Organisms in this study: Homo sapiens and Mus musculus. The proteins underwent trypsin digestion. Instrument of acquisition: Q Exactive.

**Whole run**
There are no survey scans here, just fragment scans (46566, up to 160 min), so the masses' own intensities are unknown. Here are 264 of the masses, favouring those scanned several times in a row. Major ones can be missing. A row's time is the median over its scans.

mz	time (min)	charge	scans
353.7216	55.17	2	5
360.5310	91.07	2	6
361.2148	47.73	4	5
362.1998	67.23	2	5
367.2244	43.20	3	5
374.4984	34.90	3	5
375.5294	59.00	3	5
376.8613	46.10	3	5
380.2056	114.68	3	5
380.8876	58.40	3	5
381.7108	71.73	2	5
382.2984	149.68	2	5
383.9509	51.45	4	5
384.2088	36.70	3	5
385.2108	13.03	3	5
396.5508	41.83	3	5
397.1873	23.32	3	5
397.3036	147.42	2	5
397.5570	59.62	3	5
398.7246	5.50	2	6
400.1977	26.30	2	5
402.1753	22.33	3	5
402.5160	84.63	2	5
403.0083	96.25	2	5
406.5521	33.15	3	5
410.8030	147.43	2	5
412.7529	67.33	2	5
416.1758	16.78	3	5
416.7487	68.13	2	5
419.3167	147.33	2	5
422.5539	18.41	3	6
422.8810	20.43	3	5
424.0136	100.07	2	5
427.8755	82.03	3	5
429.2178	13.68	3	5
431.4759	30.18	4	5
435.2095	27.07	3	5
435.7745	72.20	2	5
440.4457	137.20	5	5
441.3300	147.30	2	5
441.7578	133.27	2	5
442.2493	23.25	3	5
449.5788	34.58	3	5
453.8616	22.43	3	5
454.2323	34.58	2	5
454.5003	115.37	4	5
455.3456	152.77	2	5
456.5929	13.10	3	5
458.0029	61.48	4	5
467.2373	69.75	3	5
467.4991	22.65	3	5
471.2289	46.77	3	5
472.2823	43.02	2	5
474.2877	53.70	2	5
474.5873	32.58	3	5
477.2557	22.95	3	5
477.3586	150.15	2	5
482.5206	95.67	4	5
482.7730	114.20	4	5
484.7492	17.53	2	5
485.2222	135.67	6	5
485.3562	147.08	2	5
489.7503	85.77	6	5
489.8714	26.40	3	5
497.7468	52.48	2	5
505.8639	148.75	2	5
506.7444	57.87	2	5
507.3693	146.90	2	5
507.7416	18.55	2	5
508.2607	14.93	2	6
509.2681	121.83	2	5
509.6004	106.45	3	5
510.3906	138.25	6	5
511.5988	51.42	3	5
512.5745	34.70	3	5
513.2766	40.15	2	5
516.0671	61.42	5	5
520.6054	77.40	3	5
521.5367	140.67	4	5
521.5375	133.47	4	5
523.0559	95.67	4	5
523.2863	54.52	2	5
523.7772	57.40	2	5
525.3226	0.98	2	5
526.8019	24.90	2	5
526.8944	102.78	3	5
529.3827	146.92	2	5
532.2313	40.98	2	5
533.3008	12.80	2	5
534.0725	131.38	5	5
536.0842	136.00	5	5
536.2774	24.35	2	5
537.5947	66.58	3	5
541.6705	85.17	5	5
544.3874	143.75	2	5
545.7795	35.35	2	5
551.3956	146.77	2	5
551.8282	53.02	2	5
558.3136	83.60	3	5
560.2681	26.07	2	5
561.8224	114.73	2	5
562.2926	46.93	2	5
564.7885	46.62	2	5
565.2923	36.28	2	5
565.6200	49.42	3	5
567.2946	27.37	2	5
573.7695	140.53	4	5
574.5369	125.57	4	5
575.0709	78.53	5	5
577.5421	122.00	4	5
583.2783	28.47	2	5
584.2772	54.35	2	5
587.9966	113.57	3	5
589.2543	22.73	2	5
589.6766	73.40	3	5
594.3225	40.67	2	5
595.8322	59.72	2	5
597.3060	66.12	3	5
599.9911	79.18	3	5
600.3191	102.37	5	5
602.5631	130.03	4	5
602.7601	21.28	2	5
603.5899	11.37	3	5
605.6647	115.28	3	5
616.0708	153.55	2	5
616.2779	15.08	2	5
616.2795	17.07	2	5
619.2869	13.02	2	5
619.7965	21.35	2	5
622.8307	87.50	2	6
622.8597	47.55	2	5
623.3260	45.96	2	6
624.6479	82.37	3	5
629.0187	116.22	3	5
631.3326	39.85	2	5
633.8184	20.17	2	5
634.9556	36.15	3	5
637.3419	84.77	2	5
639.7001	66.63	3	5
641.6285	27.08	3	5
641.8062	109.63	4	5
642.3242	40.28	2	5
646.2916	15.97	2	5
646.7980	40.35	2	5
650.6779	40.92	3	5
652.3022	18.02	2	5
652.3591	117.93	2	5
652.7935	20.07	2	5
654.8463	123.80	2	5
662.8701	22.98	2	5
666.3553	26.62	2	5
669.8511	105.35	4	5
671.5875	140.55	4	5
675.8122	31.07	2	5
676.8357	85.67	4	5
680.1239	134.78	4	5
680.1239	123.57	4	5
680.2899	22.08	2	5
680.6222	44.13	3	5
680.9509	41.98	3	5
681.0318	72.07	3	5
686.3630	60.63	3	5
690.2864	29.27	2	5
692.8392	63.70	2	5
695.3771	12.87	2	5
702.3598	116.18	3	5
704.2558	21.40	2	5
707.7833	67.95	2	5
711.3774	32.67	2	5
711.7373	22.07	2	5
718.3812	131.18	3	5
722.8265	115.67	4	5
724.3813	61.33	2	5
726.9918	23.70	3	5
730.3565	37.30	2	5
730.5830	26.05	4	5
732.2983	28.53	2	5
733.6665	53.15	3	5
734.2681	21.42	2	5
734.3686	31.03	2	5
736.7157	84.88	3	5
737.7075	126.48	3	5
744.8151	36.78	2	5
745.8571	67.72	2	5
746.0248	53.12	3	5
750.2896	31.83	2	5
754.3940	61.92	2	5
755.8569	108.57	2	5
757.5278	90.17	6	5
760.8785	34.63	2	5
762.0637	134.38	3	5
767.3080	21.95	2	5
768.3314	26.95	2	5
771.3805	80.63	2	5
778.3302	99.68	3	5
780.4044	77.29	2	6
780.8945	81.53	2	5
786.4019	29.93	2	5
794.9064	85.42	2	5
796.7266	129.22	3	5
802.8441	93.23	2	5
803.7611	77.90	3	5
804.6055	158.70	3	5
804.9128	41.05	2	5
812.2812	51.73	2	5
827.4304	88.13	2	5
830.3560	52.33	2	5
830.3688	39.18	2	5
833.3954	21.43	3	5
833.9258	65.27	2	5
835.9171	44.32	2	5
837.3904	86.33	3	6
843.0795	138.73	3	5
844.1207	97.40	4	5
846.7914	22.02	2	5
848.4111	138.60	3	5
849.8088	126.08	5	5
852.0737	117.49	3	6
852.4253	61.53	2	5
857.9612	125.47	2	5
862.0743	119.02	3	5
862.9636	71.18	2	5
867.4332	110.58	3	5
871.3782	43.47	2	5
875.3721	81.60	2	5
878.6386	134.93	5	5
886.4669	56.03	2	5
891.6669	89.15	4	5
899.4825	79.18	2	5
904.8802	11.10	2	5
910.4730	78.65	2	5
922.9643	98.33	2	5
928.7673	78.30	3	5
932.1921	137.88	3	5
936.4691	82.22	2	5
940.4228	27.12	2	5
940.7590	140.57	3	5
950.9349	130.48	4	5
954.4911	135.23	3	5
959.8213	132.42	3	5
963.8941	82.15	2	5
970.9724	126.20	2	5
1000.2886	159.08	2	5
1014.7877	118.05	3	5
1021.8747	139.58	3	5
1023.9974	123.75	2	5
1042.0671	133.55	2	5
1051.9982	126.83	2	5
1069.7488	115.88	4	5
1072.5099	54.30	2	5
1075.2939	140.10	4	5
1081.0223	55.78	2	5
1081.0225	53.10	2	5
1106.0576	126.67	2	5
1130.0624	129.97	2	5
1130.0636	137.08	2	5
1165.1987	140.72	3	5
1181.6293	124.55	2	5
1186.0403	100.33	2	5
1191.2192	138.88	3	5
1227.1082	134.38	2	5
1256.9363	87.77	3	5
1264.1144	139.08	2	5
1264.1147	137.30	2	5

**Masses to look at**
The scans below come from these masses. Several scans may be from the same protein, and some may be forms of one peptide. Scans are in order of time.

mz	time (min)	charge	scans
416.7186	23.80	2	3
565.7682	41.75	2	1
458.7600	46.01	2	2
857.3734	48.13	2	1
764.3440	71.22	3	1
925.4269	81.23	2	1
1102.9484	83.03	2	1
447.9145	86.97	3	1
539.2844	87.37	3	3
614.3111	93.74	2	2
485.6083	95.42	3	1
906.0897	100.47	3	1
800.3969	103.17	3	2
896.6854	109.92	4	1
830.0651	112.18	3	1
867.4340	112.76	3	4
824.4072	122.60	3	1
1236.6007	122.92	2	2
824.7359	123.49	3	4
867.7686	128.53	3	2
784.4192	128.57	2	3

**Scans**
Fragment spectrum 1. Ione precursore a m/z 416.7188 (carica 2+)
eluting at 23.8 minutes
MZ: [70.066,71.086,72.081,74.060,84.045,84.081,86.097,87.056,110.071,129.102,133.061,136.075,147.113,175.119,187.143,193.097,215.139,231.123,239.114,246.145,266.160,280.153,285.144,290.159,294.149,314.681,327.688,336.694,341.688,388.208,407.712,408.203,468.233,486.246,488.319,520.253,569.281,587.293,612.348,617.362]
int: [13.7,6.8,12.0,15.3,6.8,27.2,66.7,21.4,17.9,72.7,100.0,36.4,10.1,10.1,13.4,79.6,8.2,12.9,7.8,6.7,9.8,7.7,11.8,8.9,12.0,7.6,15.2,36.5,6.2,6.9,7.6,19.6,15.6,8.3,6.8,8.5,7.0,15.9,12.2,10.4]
Suggested sequence: GYKHTLN, probability 98%
From: Alpha-2-HS-glycoprotein (AHSG, P12763, Bos taurus), a common contaminant
Matched peaks: 74.060 [T immonium] | 84.081 [K-NH3 immonium] | 86.097 [L/I immonium] | 87.056 [N immonium] | 110.071 [H immonium] | 133.061 [y1] | 136.075 [Y immonium] | 187.143 [int(TL-CO)] | 193.097 [a2] | 215.139 [int(TL)] | 239.114 [int(HT)] | 246.145 [y2] | 266.160 [int(KH)] | 285.144 [b5-H2O++] | 294.149 [b5++] | 341.688 [b6-H2O++] | 388.208 [y6++] | 407.712 [p-H2O++] | 408.203 [p-NH3++] | 468.233 [b4-H2O] | 486.246 [b4] | 569.281 [b5-H2O] | 587.293 [b5] | 612.348 [y5]

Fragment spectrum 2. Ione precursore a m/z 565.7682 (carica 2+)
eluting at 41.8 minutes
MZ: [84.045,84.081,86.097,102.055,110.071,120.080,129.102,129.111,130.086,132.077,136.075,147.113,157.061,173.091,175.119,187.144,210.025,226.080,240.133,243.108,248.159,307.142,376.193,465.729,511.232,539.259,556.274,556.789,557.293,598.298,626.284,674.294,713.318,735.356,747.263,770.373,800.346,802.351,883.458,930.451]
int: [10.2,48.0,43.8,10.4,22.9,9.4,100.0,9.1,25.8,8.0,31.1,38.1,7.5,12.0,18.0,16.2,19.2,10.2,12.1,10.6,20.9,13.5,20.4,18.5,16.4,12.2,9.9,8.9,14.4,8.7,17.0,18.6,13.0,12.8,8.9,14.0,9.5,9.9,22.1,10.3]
Suggested sequence: AEKQYGFC(+57.02)K, probability 99%
From: Alpha-2-HS-glycoprotein (AHSG, P12763, Bos taurus), a common contaminant
Matched peaks: 84.045 [E-H2O immonium] | 84.081 [K-NH3 immonium] | 102.055 [E immonium] | 120.080 [F immonium] | 129.102 [y1-H2O] | 130.086 [y1-NH3] | 136.075 [Y immonium] | 147.113 [y1] | 173.091 [a2] | 307.142 [y2] | 465.729 [y7++] | 511.232 [y4] | 674.294 [y5] | 802.351 [y6] | 930.451 [y7]

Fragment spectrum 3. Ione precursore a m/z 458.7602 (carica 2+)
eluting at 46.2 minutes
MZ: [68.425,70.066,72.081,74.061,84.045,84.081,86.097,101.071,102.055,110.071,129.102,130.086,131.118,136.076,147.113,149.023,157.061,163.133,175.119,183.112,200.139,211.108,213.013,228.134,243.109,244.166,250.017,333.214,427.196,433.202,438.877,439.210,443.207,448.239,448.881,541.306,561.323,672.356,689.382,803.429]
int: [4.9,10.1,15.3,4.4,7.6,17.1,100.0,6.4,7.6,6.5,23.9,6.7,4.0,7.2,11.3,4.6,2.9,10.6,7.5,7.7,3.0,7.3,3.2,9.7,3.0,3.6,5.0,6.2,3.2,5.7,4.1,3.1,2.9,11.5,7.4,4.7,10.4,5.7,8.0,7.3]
Suggested sequence: LNQIDSVK, probability 99%
From: Alpha-2-HS-glycoprotein (AHSG, P12763, Bos taurus), a common contaminant
Matched peaks: 72.081 [V immonium] | 84.045 [Q-NH3 immonium] | 84.081 [K-NH3 immonium] | 86.097 [L/I immonium] | 101.071 [Q immonium] | 129.102 [y1-H2O] | 130.086 [y1-NH3] | 147.113 [y1] | 200.139 [a2] | 211.108 [b2-NH3] | 228.134 [b2] | 243.109 [int(NQ)] | 333.214 [y3] | 448.239 [y4] | 561.323 [y5] | 672.356 [y6-NH3] | 689.382 [y6] | 803.429 [y7]

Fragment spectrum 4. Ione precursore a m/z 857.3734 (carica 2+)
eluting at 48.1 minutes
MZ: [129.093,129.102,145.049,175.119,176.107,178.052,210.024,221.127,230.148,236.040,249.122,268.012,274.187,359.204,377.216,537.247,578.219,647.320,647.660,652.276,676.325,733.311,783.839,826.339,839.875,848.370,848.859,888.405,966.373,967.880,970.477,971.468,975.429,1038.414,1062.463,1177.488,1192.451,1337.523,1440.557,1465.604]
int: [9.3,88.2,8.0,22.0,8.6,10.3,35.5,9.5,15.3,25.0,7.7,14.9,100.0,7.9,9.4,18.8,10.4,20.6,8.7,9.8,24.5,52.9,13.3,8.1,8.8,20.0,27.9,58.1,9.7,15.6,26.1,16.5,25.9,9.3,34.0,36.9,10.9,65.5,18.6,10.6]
Suggested sequence: FTKC(+57.02)DSSPDSAEDVR, probability 99%
From: Alpha-2-HS-glycoprotein (AHSG, P12763, Bos taurus), a common contaminant
Matched peaks: 175.119 [y1] | 221.127 [a2] | 230.148 [int(TK)] | 249.122 [b2] | 274.187 [y2] | 359.204 [b3-H2O] | 377.216 [b3] | 537.247 [b4] | 652.276 [b5] | 676.325 [y6] | 733.311 [y13++] | 783.839 [y14++] | 826.339 [b7] | 848.370 [p-H2O++] | 848.859 [p-NH3++] | 888.405 [y8] | 975.429 [y9] | 1038.414 [b9] | 1062.463 [y10] | 1177.488 [y11] | 1337.523 [y12] | 1440.557 [b13] | 1465.604 [y13]

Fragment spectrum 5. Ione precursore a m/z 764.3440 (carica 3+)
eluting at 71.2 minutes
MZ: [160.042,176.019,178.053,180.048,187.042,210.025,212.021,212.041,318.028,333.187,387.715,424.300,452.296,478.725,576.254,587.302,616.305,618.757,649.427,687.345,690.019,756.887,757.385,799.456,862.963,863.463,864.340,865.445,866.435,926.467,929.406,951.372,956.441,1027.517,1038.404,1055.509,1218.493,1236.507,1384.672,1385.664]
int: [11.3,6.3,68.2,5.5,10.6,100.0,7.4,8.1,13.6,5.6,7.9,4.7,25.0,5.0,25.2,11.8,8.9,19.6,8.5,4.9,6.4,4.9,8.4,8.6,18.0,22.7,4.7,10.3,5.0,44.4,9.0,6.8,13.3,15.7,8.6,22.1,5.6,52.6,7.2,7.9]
Suggested sequence: RVPVPSC(+57.02)C(+57.02)VPTSSC(+57.02)QPSC(+57.02)GR, probability 90%
From: Keratin-associated protein 10-12 (KRTAP10-12, P60413, Homo sapiens) (or a close relative), a common contaminant
Matched peaks: 424.300 [a4] | 452.296 [b4] | 478.725 [b8++] | 576.254 [y5] | 618.757 [y11++] | 864.340 [y7] | 951.372 [y8] | 956.441 [b8] | 1027.517 [a9] | 1038.404 [y9] | 1055.509 [b9] | 1218.493 [y11-H2O] | 1236.507 [y11]

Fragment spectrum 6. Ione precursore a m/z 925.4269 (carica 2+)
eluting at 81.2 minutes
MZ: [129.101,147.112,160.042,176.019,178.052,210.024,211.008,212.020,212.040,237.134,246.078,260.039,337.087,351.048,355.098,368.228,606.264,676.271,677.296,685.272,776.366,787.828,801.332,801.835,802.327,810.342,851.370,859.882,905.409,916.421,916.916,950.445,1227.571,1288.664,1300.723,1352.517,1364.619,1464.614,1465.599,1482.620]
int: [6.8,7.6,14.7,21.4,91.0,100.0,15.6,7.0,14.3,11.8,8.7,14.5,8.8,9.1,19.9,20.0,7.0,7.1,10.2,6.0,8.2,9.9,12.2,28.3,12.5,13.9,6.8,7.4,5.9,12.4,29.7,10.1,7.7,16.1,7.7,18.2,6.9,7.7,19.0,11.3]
Suggested sequence: QQTQHAVEGDC(+57.02)DIHVL, probability 90%
From: Alpha-2-HS-glycoprotein (AHSG, P12763, Bos taurus), a common contaminant
Matched peaks: 368.228 [y3] | 606.264 [b5-NH3] | 676.271 [b12-H2O++] | 677.296 [b6-NH3] | 685.272 [b12++] | 776.366 [b7-NH3] | 801.332 [b14-H2O++] | 801.835 [b14-NH3++] | 810.342 [b14++] | 851.370 [b15-NH3++] | 859.882 [b15++] | 905.409 [b8-NH3] | 916.421 [p-H2O++] | 916.916 [p-NH3++] | 1227.571 [y11] | 1352.517 [b12-NH3] | 1364.619 [y12] | 1464.614 [b13-H2O] | 1465.599 [b13-NH3] | 1482.620 [b13]

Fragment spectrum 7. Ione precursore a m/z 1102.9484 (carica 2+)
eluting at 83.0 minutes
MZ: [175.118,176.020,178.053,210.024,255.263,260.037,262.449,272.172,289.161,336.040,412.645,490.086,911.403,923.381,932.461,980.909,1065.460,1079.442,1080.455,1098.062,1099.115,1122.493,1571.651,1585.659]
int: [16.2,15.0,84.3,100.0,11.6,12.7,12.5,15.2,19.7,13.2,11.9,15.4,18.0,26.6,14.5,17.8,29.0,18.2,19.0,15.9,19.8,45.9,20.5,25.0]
Suggested sequence: not identified

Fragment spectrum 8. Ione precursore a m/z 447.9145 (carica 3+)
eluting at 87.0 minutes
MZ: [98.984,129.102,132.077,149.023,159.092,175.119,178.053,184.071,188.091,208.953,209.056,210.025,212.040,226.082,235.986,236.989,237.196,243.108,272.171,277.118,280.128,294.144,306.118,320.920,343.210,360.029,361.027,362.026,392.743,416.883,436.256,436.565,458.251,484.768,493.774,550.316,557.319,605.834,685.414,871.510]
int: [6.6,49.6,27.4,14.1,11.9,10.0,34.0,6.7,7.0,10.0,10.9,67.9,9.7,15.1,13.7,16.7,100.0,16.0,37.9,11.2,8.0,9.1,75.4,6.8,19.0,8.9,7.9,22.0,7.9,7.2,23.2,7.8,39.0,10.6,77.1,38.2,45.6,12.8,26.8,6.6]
Suggested sequence: NQIDSVKVWPR, probability 99%
From: Alpha-2-HS-glycoprotein (AHSG, P12763, Bos taurus), a common contaminant
Matched peaks: 159.092 [W immonium] | 175.119 [y1] | 226.082 [b2-NH3] | 243.108 [b2] | 272.171 [y2] | 343.210 [y5++] | 392.743 [y6++] | 436.256 [y7++] | 458.251 [y3] | 484.768 [y8-H2O++] | 493.774 [y8++] | 550.316 [y9++] | 557.319 [y4] | 605.834 [y10-NH3++] | 685.414 [y5] | 871.510 [y7]

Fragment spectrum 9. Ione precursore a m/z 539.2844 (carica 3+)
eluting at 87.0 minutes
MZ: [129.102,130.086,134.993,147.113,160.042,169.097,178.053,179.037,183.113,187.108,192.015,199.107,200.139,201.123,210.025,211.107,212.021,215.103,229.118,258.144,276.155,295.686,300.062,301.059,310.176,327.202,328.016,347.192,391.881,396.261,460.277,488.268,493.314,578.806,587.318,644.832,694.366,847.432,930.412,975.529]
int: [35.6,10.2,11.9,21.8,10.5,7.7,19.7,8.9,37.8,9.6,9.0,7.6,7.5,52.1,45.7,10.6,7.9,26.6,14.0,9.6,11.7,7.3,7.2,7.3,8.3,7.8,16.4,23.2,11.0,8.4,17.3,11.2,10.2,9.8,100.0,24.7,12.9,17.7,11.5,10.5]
Suggested sequence: EVVDPTKC(+57.02)NLLAEK, probability 99%
From: Alpha-2-HS-glycoprotein (AHSG, P12763, Bos taurus), a common contaminant
Matched peaks: 129.102 [y1-H2O] | 130.086 [y1-NH3] | 147.113 [y1] | 187.108 [int(VD-CO)] | 199.107 [int(PT)] | 201.123 [a2] | 211.107 [b2-H2O] | 215.103 [int(VD)] | 229.118 [b2] | 258.144 [y2-H2O] | 276.155 [y2] | 310.176 [b3-H2O] | 327.202 [int(PTK)] | 347.192 [y3] | 460.277 [y4] | 488.268 [y8++] | 578.806 [y10-NH3++] | 587.318 [y10++] | 644.832 [y11++] | 694.366 [y12++] | 847.432 [y7] | 975.529 [y8]

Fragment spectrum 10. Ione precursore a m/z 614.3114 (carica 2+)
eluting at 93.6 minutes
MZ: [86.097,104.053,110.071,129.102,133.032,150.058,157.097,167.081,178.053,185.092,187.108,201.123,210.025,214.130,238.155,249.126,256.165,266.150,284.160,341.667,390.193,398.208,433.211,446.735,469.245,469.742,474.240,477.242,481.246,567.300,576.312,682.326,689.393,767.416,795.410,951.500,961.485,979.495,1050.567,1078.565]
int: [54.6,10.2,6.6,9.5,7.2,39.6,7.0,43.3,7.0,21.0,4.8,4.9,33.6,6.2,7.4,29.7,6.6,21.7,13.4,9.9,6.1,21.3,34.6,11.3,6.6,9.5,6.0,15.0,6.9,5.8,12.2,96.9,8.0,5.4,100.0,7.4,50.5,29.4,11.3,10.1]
Suggested sequence: GRPNAADLPSVM, probability 99%
From: Clustered mitochondria protein homolog (Cluh, A0A0R4J140, Mus musculus)
Matched peaks: 86.097 [L/I immonium] | 104.053 [M immonium] | 150.058 [y1] | 157.097 [int(PS-CO)] | 167.081 [int(PS-H2O)] | 185.092 [int(PS)] | 187.108 [int(SV)] | 214.130 [b2] | 249.126 [y2] | 266.150 [int(PSV-H2O)] | 284.160 [int(PSV)] | 341.667 [b7++] | 398.208 [b8++] | 433.211 [y4] | 446.735 [b9++] | 481.246 [b10-H2O++] | 567.300 [b6] | 682.326 [b7] | 767.416 [a8] | 795.410 [b8] | 951.500 [a10] | 961.485 [b10-H2O] | 979.495 [b10] | 1050.567 [a11] | 1078.565 [b11]

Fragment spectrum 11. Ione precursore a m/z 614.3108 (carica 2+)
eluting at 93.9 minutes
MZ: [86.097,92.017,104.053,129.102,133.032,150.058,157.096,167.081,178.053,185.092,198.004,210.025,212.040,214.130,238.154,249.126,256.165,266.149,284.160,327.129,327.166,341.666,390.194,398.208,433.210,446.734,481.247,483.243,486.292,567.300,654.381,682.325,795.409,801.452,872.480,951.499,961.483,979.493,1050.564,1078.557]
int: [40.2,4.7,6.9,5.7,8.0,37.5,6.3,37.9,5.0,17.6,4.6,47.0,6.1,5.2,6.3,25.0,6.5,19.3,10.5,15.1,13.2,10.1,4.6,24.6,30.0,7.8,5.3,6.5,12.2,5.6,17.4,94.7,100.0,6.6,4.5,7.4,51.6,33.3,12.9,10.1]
The same precursor as scan 10 and at about the same time. Recurring here: scan 10's b8, b8++, b9++, b10, b11, y1, y2 and y4.
Suggested sequence: GRPNAADLPSVM, probability 99%
From: Clustered mitochondria protein homolog (Cluh, A0A0R4J140, Mus musculus)
Matched peaks: 86.097 [L/I immonium] | 104.053 [M immonium] | 150.058 [y1] | 157.096 [int(PS-CO)] | 167.081 [int(PS-H2O)] | 185.092 [int(PS)] | 214.130 [b2] | 249.126 [y2] | 266.149 [int(PSV-H2O)] | 284.160 [int(PSV)] | 341.666 [b7++] | 398.208 [b8++] | 433.210 [y4] | 446.734 [b9++] | 481.247 [b10-H2O++] | 567.300 [b6] | 682.325 [b7] | 795.409 [b8] | 951.499 [a10] | 961.483 [b10-H2O] | 979.493 [b10] | 1050.564 [a11] | 1078.557 [b11]

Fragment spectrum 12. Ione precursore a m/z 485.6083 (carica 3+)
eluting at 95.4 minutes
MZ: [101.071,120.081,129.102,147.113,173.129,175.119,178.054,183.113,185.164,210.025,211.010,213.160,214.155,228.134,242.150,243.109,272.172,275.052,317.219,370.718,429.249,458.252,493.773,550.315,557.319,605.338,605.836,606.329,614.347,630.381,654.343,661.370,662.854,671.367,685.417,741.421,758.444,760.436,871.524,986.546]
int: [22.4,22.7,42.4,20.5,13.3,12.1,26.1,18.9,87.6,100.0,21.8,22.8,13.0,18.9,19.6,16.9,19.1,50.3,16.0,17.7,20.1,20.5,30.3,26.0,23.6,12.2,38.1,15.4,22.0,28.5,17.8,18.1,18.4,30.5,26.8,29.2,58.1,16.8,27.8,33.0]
Compared with scan 8, the neutral mass is about 113.08 Da heavier. Recurring here: scan 8's y1, y2, y3, y4, y5, y7, y8++ and y9++.
Suggested sequence: LNQIDSVKVWPR, probability 99%
From: Alpha-2-HS-glycoprotein (AHSG, P12763, Bos taurus), a common contaminant
Matched peaks: 101.071 [Q immonium] | 175.119 [y1] | 228.134 [b2] | 272.172 [y2] | 458.252 [y3] | 493.773 [y8++] | 550.315 [y9++] | 557.319 [y4] | 605.338 [y10-H2O++] | 605.836 [y10-NH3++] | 614.347 [y10++] | 662.854 [y11-NH3++] | 671.367 [y11++] | 685.417 [y5] | 871.524 [y7] | 986.546 [y8]

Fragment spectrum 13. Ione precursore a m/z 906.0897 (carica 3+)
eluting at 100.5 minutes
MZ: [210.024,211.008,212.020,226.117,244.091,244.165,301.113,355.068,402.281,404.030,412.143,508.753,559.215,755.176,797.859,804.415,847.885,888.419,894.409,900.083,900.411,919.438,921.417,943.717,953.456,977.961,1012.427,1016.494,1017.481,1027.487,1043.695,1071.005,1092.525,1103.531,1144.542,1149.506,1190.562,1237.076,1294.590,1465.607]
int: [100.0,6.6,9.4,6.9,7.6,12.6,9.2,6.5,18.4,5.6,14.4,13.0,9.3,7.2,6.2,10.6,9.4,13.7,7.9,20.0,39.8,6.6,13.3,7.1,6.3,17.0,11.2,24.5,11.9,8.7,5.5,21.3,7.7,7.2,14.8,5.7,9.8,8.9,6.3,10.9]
Suggested sequence: QDGQFSVLFTKC(+57.02)DSSPDSAEDVRK, probability 99%
From: Alpha-2-HS-glycoprotein (AHSG, P12763, Bos taurus), a common contaminant
Matched peaks: 244.091 [b2] | 301.113 [b3] | 402.281 [y3] | 412.143 [b4-NH3] | 508.753 [y9++] | 559.215 [b5-NH3] | 804.415 [y7] | 847.885 [y15++] | 900.083 [p-H2O+++] | 900.411 [p-NH3+++] | 919.438 [y8] | 921.417 [y16++] | 977.961 [y17++] | 1016.494 [y9] | 1027.487 [y18++] | 1071.005 [y19++] | 1103.531 [y10] | 1144.542 [y20++] | 1190.562 [y11] | 1237.076 [y22++] | 1294.590 [y23++] | 1465.607 [y13]

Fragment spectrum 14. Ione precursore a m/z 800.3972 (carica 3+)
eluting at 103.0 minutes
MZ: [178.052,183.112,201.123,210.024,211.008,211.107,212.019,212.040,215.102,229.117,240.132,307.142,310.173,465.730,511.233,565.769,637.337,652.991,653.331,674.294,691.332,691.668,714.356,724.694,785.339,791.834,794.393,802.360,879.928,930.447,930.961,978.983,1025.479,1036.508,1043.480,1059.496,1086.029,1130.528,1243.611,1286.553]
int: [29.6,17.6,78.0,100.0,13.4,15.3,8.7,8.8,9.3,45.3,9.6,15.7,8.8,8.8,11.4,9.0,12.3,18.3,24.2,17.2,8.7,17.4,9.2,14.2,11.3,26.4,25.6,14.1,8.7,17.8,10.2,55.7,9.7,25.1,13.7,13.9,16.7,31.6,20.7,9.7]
Against scan 9, this peptide measures about 783.34 Da heavier. Shared peaks include that scan's b2. Moved by the same mass, divided by the ion's charge: scan 9's y1 to 930.447 (y7 here), y2 to 1059.496 (y8 here), y3 to 1130.528 (y9 here), y4 to 1243.611 (y10 here), y8++ to 879.928 (y14++ here).
Suggested sequence: EVVDPTKC(+57.02)NLLAEKQYGFC(+57.02)K, probability 99%
From: Alpha-2-HS-glycoprotein (AHSG, P12763, Bos taurus), a common contaminant
Matched peaks: 201.123 [a2] | 211.107 [b2-H2O] | 215.102 [int(VD)] | 229.117 [b2] | 307.142 [y2] | 310.173 [b3-H2O] | 465.730 [y7++] | 511.233 [y4] | 565.769 [y9++] | 674.294 [y5] | 691.332 [y17+++] | 691.668 [y17+++ iso1] | 714.356 [int(PTKC(+57.02)NL)] | 785.339 [y6-NH3] | 794.393 [p-H2O+++] | 802.360 [y6] | 879.928 [y14++] | 930.447 [y7] | 978.983 [y16++] | 1025.479 [b9-H2O] | 1036.508 [y17++] | 1043.480 [b9] | 1059.496 [y8] | 1086.029 [y18++] | 1130.528 [y9] | 1243.611 [y10]

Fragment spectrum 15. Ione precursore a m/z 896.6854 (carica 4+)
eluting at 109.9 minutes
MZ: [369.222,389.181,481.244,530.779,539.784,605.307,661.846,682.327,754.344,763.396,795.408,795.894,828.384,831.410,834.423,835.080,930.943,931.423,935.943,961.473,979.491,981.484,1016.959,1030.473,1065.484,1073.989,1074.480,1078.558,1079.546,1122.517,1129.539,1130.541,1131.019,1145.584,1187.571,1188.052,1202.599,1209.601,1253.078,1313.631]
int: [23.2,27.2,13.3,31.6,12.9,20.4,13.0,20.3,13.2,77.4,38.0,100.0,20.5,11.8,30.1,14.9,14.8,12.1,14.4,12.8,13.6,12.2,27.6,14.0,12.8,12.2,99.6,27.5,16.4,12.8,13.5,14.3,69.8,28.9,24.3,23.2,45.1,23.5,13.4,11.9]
Suggested sequence: GRPNAADLPSVMLLN(+0.98)GDC(+57.02)SENLKKEEGTSEPPR as its M+1 isotope, probability 90%
From: Clustered mitochondria protein homolog (Cluh, A0A0R4J140, Mus musculus)
Matched peaks: 369.222 [y3] | 481.244 [y4-NH3] | 530.779 [b11-H2O++] | 539.784 [b11++] | 605.307 [b12++] | 661.846 [b13++] | 682.327 [b7] | 754.344 [y20+++] | 795.408 [b8] | 795.894 [b16-NH3++] | 930.943 [y16++] | 961.473 [b10-H2O] | 979.491 [b10] | 1016.959 [y18++] | 1065.484 [y19-H2O++] | 1074.480 [y19++] | 1078.558 [b11] | 1122.517 [y20-NH3++] | 1129.539 [y10] | 1130.541 [y10 iso1] | 1131.019 [y20++] | 1187.571 [y21++] | 1209.601 [b12] | 1253.078 [y22++]

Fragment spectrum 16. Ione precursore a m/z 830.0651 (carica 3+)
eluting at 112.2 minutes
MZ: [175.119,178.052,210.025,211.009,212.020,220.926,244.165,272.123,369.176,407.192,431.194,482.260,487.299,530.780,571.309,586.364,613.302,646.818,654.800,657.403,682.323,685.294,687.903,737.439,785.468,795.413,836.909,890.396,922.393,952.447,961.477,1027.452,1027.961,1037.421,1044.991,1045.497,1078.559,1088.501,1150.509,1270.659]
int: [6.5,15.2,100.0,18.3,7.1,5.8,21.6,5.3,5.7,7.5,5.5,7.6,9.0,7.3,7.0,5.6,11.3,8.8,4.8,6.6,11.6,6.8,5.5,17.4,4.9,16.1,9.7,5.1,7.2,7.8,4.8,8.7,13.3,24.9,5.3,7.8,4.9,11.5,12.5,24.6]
Relative to scan 10, the neutral mass is about 1260.57 Da heavier. The peaks in common include that scan's b7, b8 and b11.
Suggested sequence: GRPNAADLPSVM(+15.99)LLN(+0.98)GDC(+57.02)SENLK, probability 90%
From: Clustered mitochondria protein homolog (Cluh, A0A0R4J140, Mus musculus)
Matched peaks: 431.194 [int(PSVM(+15.99))] | 530.780 [b11-H2O++] | 613.302 [b12++] | 682.323 [b7] | 795.413 [b8] | 922.393 [y8] | 952.447 [y17-H2O++] | 961.477 [b10-H2O] | 1037.421 [y9] | 1078.559 [b11] | 1150.509 [y10]

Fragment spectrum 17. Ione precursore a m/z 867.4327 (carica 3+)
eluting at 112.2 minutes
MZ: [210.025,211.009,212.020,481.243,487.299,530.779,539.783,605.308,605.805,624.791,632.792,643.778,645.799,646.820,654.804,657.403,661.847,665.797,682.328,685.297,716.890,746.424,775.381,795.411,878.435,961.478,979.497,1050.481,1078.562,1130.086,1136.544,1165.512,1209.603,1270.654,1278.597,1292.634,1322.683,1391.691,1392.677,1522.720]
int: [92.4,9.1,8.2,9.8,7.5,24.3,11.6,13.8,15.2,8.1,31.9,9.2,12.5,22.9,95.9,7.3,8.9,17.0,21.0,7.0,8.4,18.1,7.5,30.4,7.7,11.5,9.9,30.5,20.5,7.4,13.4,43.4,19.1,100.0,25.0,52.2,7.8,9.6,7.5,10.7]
Compared with scan 16, the neutral mass is about 112.10 Da heavier. The peaks in common include that scan's b7, b8 and b11.
Suggested sequence: GRPNAADLPSVMLLN(+0.98)GDC(+57.02)SENLKK, probability 90%
From: Clustered mitochondria protein homolog (Cluh, A0A0R4J140, Mus musculus)
Matched peaks: 481.243 [b10-H2O++] | 530.779 [b11-H2O++] | 539.783 [b11++] | 605.308 [b12++] | 605.805 [b12++ iso1] | 661.847 [b13++] | 682.328 [b7] | 795.411 [b8] | 878.435 [y7] | 961.478 [b10-H2O] | 979.497 [b10] | 1050.481 [y9] | 1078.562 [b11] | 1136.544 [y21-H2O++] | 1165.512 [y10] | 1209.603 [b12] | 1278.597 [y11] | 1322.683 [b13] | 1391.691 [y12] | 1522.720 [y13]

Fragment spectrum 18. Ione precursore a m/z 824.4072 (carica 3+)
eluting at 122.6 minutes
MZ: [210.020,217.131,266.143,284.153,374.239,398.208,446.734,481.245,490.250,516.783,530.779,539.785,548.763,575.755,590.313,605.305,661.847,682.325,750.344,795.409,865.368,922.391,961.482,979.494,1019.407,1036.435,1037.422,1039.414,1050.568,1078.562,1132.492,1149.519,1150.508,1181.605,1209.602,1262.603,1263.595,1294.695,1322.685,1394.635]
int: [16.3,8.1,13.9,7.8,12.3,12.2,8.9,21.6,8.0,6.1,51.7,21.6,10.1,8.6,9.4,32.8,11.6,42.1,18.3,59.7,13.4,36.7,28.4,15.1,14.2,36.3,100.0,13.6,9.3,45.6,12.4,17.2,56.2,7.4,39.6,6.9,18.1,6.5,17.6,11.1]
Relative to scan 10, the neutral mass is about 1243.59 Da heavier. Recurring here: that scan's b7, b8, b8++, b9++, b10 and b11.
Suggested sequence: GRPNAADLPSVMLLNGDC(+57.02)SENLK, probability 99%
From: Clustered mitochondria protein homolog (Cluh, A0A0R4J140, Mus musculus)
Matched peaks: 284.153 [b6++] | 374.239 [y3] | 398.208 [b8++] | 446.734 [b9++] | 481.245 [b10-H2O++] | 490.250 [b10++] | 530.779 [b11-H2O++] | 539.785 [b11++] | 590.313 [y5] | 605.305 [b12++] | 661.847 [b13++] | 682.325 [b7] | 750.344 [y6] | 795.409 [b8] | 865.368 [y7] | 922.391 [y8] | 961.482 [b10-H2O] | 979.494 [b10] | 1019.407 [y9-NH3] | 1036.435 [y9] | 1050.568 [a11] | 1078.562 [b11] | 1132.492 [y10-NH3] | 1149.519 [y10] | 1181.605 [a12] | 1209.602 [b12] | 1262.603 [y11] | 1294.695 [a13] | 1322.685 [b13]

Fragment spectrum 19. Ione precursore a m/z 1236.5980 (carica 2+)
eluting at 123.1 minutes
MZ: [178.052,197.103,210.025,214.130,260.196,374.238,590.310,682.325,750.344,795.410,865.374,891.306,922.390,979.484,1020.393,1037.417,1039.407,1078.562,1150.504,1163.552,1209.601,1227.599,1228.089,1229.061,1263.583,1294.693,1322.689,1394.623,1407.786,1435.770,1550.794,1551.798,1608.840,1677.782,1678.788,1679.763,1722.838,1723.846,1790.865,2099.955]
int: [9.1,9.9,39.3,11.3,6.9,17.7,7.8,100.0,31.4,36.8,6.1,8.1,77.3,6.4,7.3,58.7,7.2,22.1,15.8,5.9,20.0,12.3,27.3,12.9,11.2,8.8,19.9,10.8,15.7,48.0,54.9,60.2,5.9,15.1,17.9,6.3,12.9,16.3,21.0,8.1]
Against scan 18, the neutral mass is about 0.98 Da heavier. The peaks in common include that scan's b11, b12, b13, y3, y5, y6, y7 and y8. Shifted by that mass: that scan's y9 to 1037.417, y10 to 1150.504, y11 to 1263.583.
Suggested sequence: GRPNAADLPSVMLLN(+0.98)GDC(+57.02)SENLK, probability 99%
From: Clustered mitochondria protein homolog (Cluh, A0A0R4J140, Mus musculus)
Matched peaks: 197.103 [b2-NH3] | 214.130 [b2] | 260.196 [y2] | 374.238 [y3] | 590.310 [y5] | 682.325 [b7] | 750.344 [y6] | 795.410 [b8] | 865.374 [y7] | 922.390 [y8] | 979.484 [b10] | 1020.393 [y9-NH3] | 1037.417 [y9] | 1078.562 [b11] | 1150.504 [y10] | 1163.552 [b22++] | 1209.601 [b12] | 1227.599 [p-H2O++] | 1228.089 [p-NH3++] | 1263.583 [y11] | 1294.693 [a13] | 1322.689 [b13] | 1394.623 [y12] | 1435.770 [b14] | 1550.794 [b15] | 1551.798 [b15 iso1] | 1677.782 [y15] | 1678.788 [y15 iso1] | 1722.838 [b17] | 1723.846 [b17 iso1] | 1790.865 [y16]

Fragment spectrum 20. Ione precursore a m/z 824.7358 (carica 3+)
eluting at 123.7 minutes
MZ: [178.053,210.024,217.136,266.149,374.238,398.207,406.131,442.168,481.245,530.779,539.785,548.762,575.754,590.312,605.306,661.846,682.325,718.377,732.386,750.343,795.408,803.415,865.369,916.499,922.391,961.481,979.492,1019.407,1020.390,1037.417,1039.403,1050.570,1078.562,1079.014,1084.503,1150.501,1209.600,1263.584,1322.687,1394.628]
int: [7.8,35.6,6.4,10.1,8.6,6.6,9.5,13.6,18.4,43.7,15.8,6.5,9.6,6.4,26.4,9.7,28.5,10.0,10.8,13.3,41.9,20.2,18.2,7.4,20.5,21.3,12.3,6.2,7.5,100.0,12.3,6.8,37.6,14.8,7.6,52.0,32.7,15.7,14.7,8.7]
Same neutral mass as scan 19, at another charge. Recurring here: that scan's y5, y6, y7, y8, y9, y10, y11 and y12.
Suggested sequence: GRPNAADLPSVMLLN(+0.98)GDC(+57.02)SENLK, probability 99%
From: Clustered mitochondria protein homolog (Cluh, A0A0R4J140, Mus musculus)
Matched peaks: 374.238 [y3] | 398.207 [b8++] | 481.245 [b10-H2O++] | 530.779 [b11-H2O++] | 539.785 [b11++] | 575.754 [y10++] | 590.312 [y5] | 605.306 [b12++] | 661.846 [b13++] | 682.325 [b7] | 750.343 [y6] | 795.408 [b8] | 865.369 [y7] | 922.391 [y8] | 961.481 [b10-H2O] | 979.492 [b10] | 1019.407 [y9-H2O] | 1020.390 [y9-NH3] | 1037.417 [y9] | 1050.570 [a11] | 1078.562 [b11] | 1150.501 [y10] | 1209.600 [b12] | 1263.584 [y11] | 1322.687 [b13] | 1394.628 [y12]

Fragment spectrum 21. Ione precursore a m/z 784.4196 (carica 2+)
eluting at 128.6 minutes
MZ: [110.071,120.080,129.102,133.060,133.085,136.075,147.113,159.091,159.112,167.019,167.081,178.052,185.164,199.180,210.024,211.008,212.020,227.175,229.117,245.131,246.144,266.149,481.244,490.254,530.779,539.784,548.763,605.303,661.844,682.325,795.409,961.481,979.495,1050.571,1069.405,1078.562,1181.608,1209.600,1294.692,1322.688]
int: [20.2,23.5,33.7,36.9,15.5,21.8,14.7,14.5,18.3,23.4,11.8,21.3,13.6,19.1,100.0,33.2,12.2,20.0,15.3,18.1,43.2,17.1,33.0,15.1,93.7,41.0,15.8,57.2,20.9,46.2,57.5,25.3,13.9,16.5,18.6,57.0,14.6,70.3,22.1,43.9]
Compared with scan 10, this peptide measures about 340.22 Da heavier. Recurring here: scan 10's b7, b8, b10 and b11.
Suggested sequence: GRPNAADLPSVMLLN, probability 99%
From: Clustered mitochondria protein homolog (Cluh, A0A0R4J140, Mus musculus)
Matched peaks: 133.060 [y1] | 199.180 [int(LL-CO)] | 227.175 [int(LL)] | 229.117 [y2-NH3] | 245.131 [int(ML)] | 246.144 [y2] | 481.244 [b10-H2O++] | 490.254 [b10++] | 530.779 [b11-H2O++] | 539.784 [b11++] | 605.303 [b12++] | 661.844 [b13++] | 682.325 [b7] | 795.409 [b8] | 961.481 [b10-H2O] | 979.495 [b10] | 1050.571 [a11] | 1078.562 [b11] | 1181.608 [a12] | 1209.600 [b12] | 1294.692 [a13] | 1322.688 [b13]

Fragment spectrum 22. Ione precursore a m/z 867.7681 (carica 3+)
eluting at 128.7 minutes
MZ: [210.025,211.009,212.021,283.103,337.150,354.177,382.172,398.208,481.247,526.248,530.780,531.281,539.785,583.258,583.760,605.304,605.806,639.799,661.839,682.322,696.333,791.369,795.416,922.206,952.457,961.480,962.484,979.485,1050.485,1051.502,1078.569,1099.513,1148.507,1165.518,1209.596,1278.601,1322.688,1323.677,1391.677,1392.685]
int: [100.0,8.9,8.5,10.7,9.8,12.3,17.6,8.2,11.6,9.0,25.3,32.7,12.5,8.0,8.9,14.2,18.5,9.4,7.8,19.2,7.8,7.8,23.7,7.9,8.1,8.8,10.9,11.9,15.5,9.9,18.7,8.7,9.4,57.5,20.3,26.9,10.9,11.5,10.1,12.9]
Suggested sequence: GRPNAADLPSVMLLN(+0.98)GDC(+57.02)SENLKK as its M+1 isotope, probability 90%
From: Clustered mitochondria protein homolog (Cluh, A0A0R4J140, Mus musculus)
Matched peaks: 354.177 [int(PNAA)] | 398.208 [b8++] | 481.247 [b10-H2O++] | 530.780 [b11-H2O++] | 531.281 [b11-NH3++] | 539.785 [b11++] | 583.258 [y10++] | 583.760 [y10++ iso1] | 605.304 [b12++] | 605.806 [b12++ iso1] | 639.799 [y11++] | 661.839 [b13++] | 682.322 [b7] | 696.333 [y12++] | 795.416 [b8] | 961.480 [b10-H2O] | 962.484 [b10-NH3] | 979.485 [b10] | 1050.485 [y9] | 1078.569 [b11] | 1148.507 [y10-NH3] | 1165.518 [y10] | 1209.596 [b12] | 1278.601 [y11] | 1322.688 [b13] | 1391.677 [y12] | 1392.685 [y12 iso1]

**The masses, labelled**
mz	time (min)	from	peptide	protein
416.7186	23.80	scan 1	GYKHTLN	AHSG of Bos taurus, a contaminant
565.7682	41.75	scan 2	AEKQYGFC(+57.02)K	AHSG of Bos taurus, a contaminant
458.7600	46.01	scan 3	LNQIDSVK	AHSG of Bos taurus, a contaminant
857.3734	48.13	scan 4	FTKC(+57.02)DSSPDSAEDVR	AHSG of Bos taurus, a contaminant
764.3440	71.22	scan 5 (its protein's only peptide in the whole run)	RVPVPSC(+57.02)C(+57.02)VPTSSC(+57.02)QPSC(+57.02)GR	KRTAP10-12 of Homo sapiens (or a close relative), a contaminant (rests on one peptide)
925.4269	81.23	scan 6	QQTQHAVEGDC(+57.02)DIHVL	AHSG of Bos taurus, a contaminant
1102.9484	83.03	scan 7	unassigned	-
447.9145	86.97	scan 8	NQIDSVKVWPR	AHSG of Bos taurus, a contaminant
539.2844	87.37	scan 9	EVVDPTKC(+57.02)NLLAEK	AHSG of Bos taurus, a contaminant
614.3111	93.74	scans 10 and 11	GRPNAADLPSVM	Cluh
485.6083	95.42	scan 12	LNQIDSVKVWPR	AHSG of Bos taurus, a contaminant
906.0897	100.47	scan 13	QDGQFSVLFTKC(+57.02)DSSPDSAEDVRK	AHSG of Bos taurus, a contaminant
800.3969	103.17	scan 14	EVVDPTKC(+57.02)NLLAEKQYGFC(+57.02)K	AHSG of Bos taurus, a contaminant
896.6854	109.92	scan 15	GRPNAADLPSVMLLN(+0.98)GDC(+57.02)SENLKKEEGTSEPPR as its M+1 isotope	Cluh
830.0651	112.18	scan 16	GRPNAADLPSVM(+15.99)LLN(+0.98)GDC(+57.02)SENLK	Cluh
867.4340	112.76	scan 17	GRPNAADLPSVMLLN(+0.98)GDC(+57.02)SENLKK	Cluh
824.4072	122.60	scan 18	GRPNAADLPSVMLLNGDC(+57.02)SENLK	Cluh
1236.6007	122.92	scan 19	GRPNAADLPSVMLLN(+0.98)GDC(+57.02)SENLK	Cluh
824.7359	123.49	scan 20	GRPNAADLPSVMLLN(+0.98)GDC(+57.02)SENLK	Cluh
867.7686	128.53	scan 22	GRPNAADLPSVMLLN(+0.98)GDC(+57.02)SENLKK as its M+1 isotope	Cluh
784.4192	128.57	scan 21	GRPNAADLPSVMLLN	Cluh

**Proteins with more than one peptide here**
- Scans 1, 2, 3, 4, 6, 8, 9, 12, 13 and 14: 10 peptides of Alpha-2-HS-glycoprotein (AHSG, P12763, Bos taurus), a common contaminant. These scans cover residues 55-71, 104-119, 121-144 and 212-231 of its 359 residues.
- Scans 10, 11, 15, 16, 17, 18, 19, 20, 21 and 22: 5 peptides of Clustered mitochondria protein homolog (Cluh, A0A0R4J140, Mus musculus). These scans cover residues 28-60 of its 1353 residues.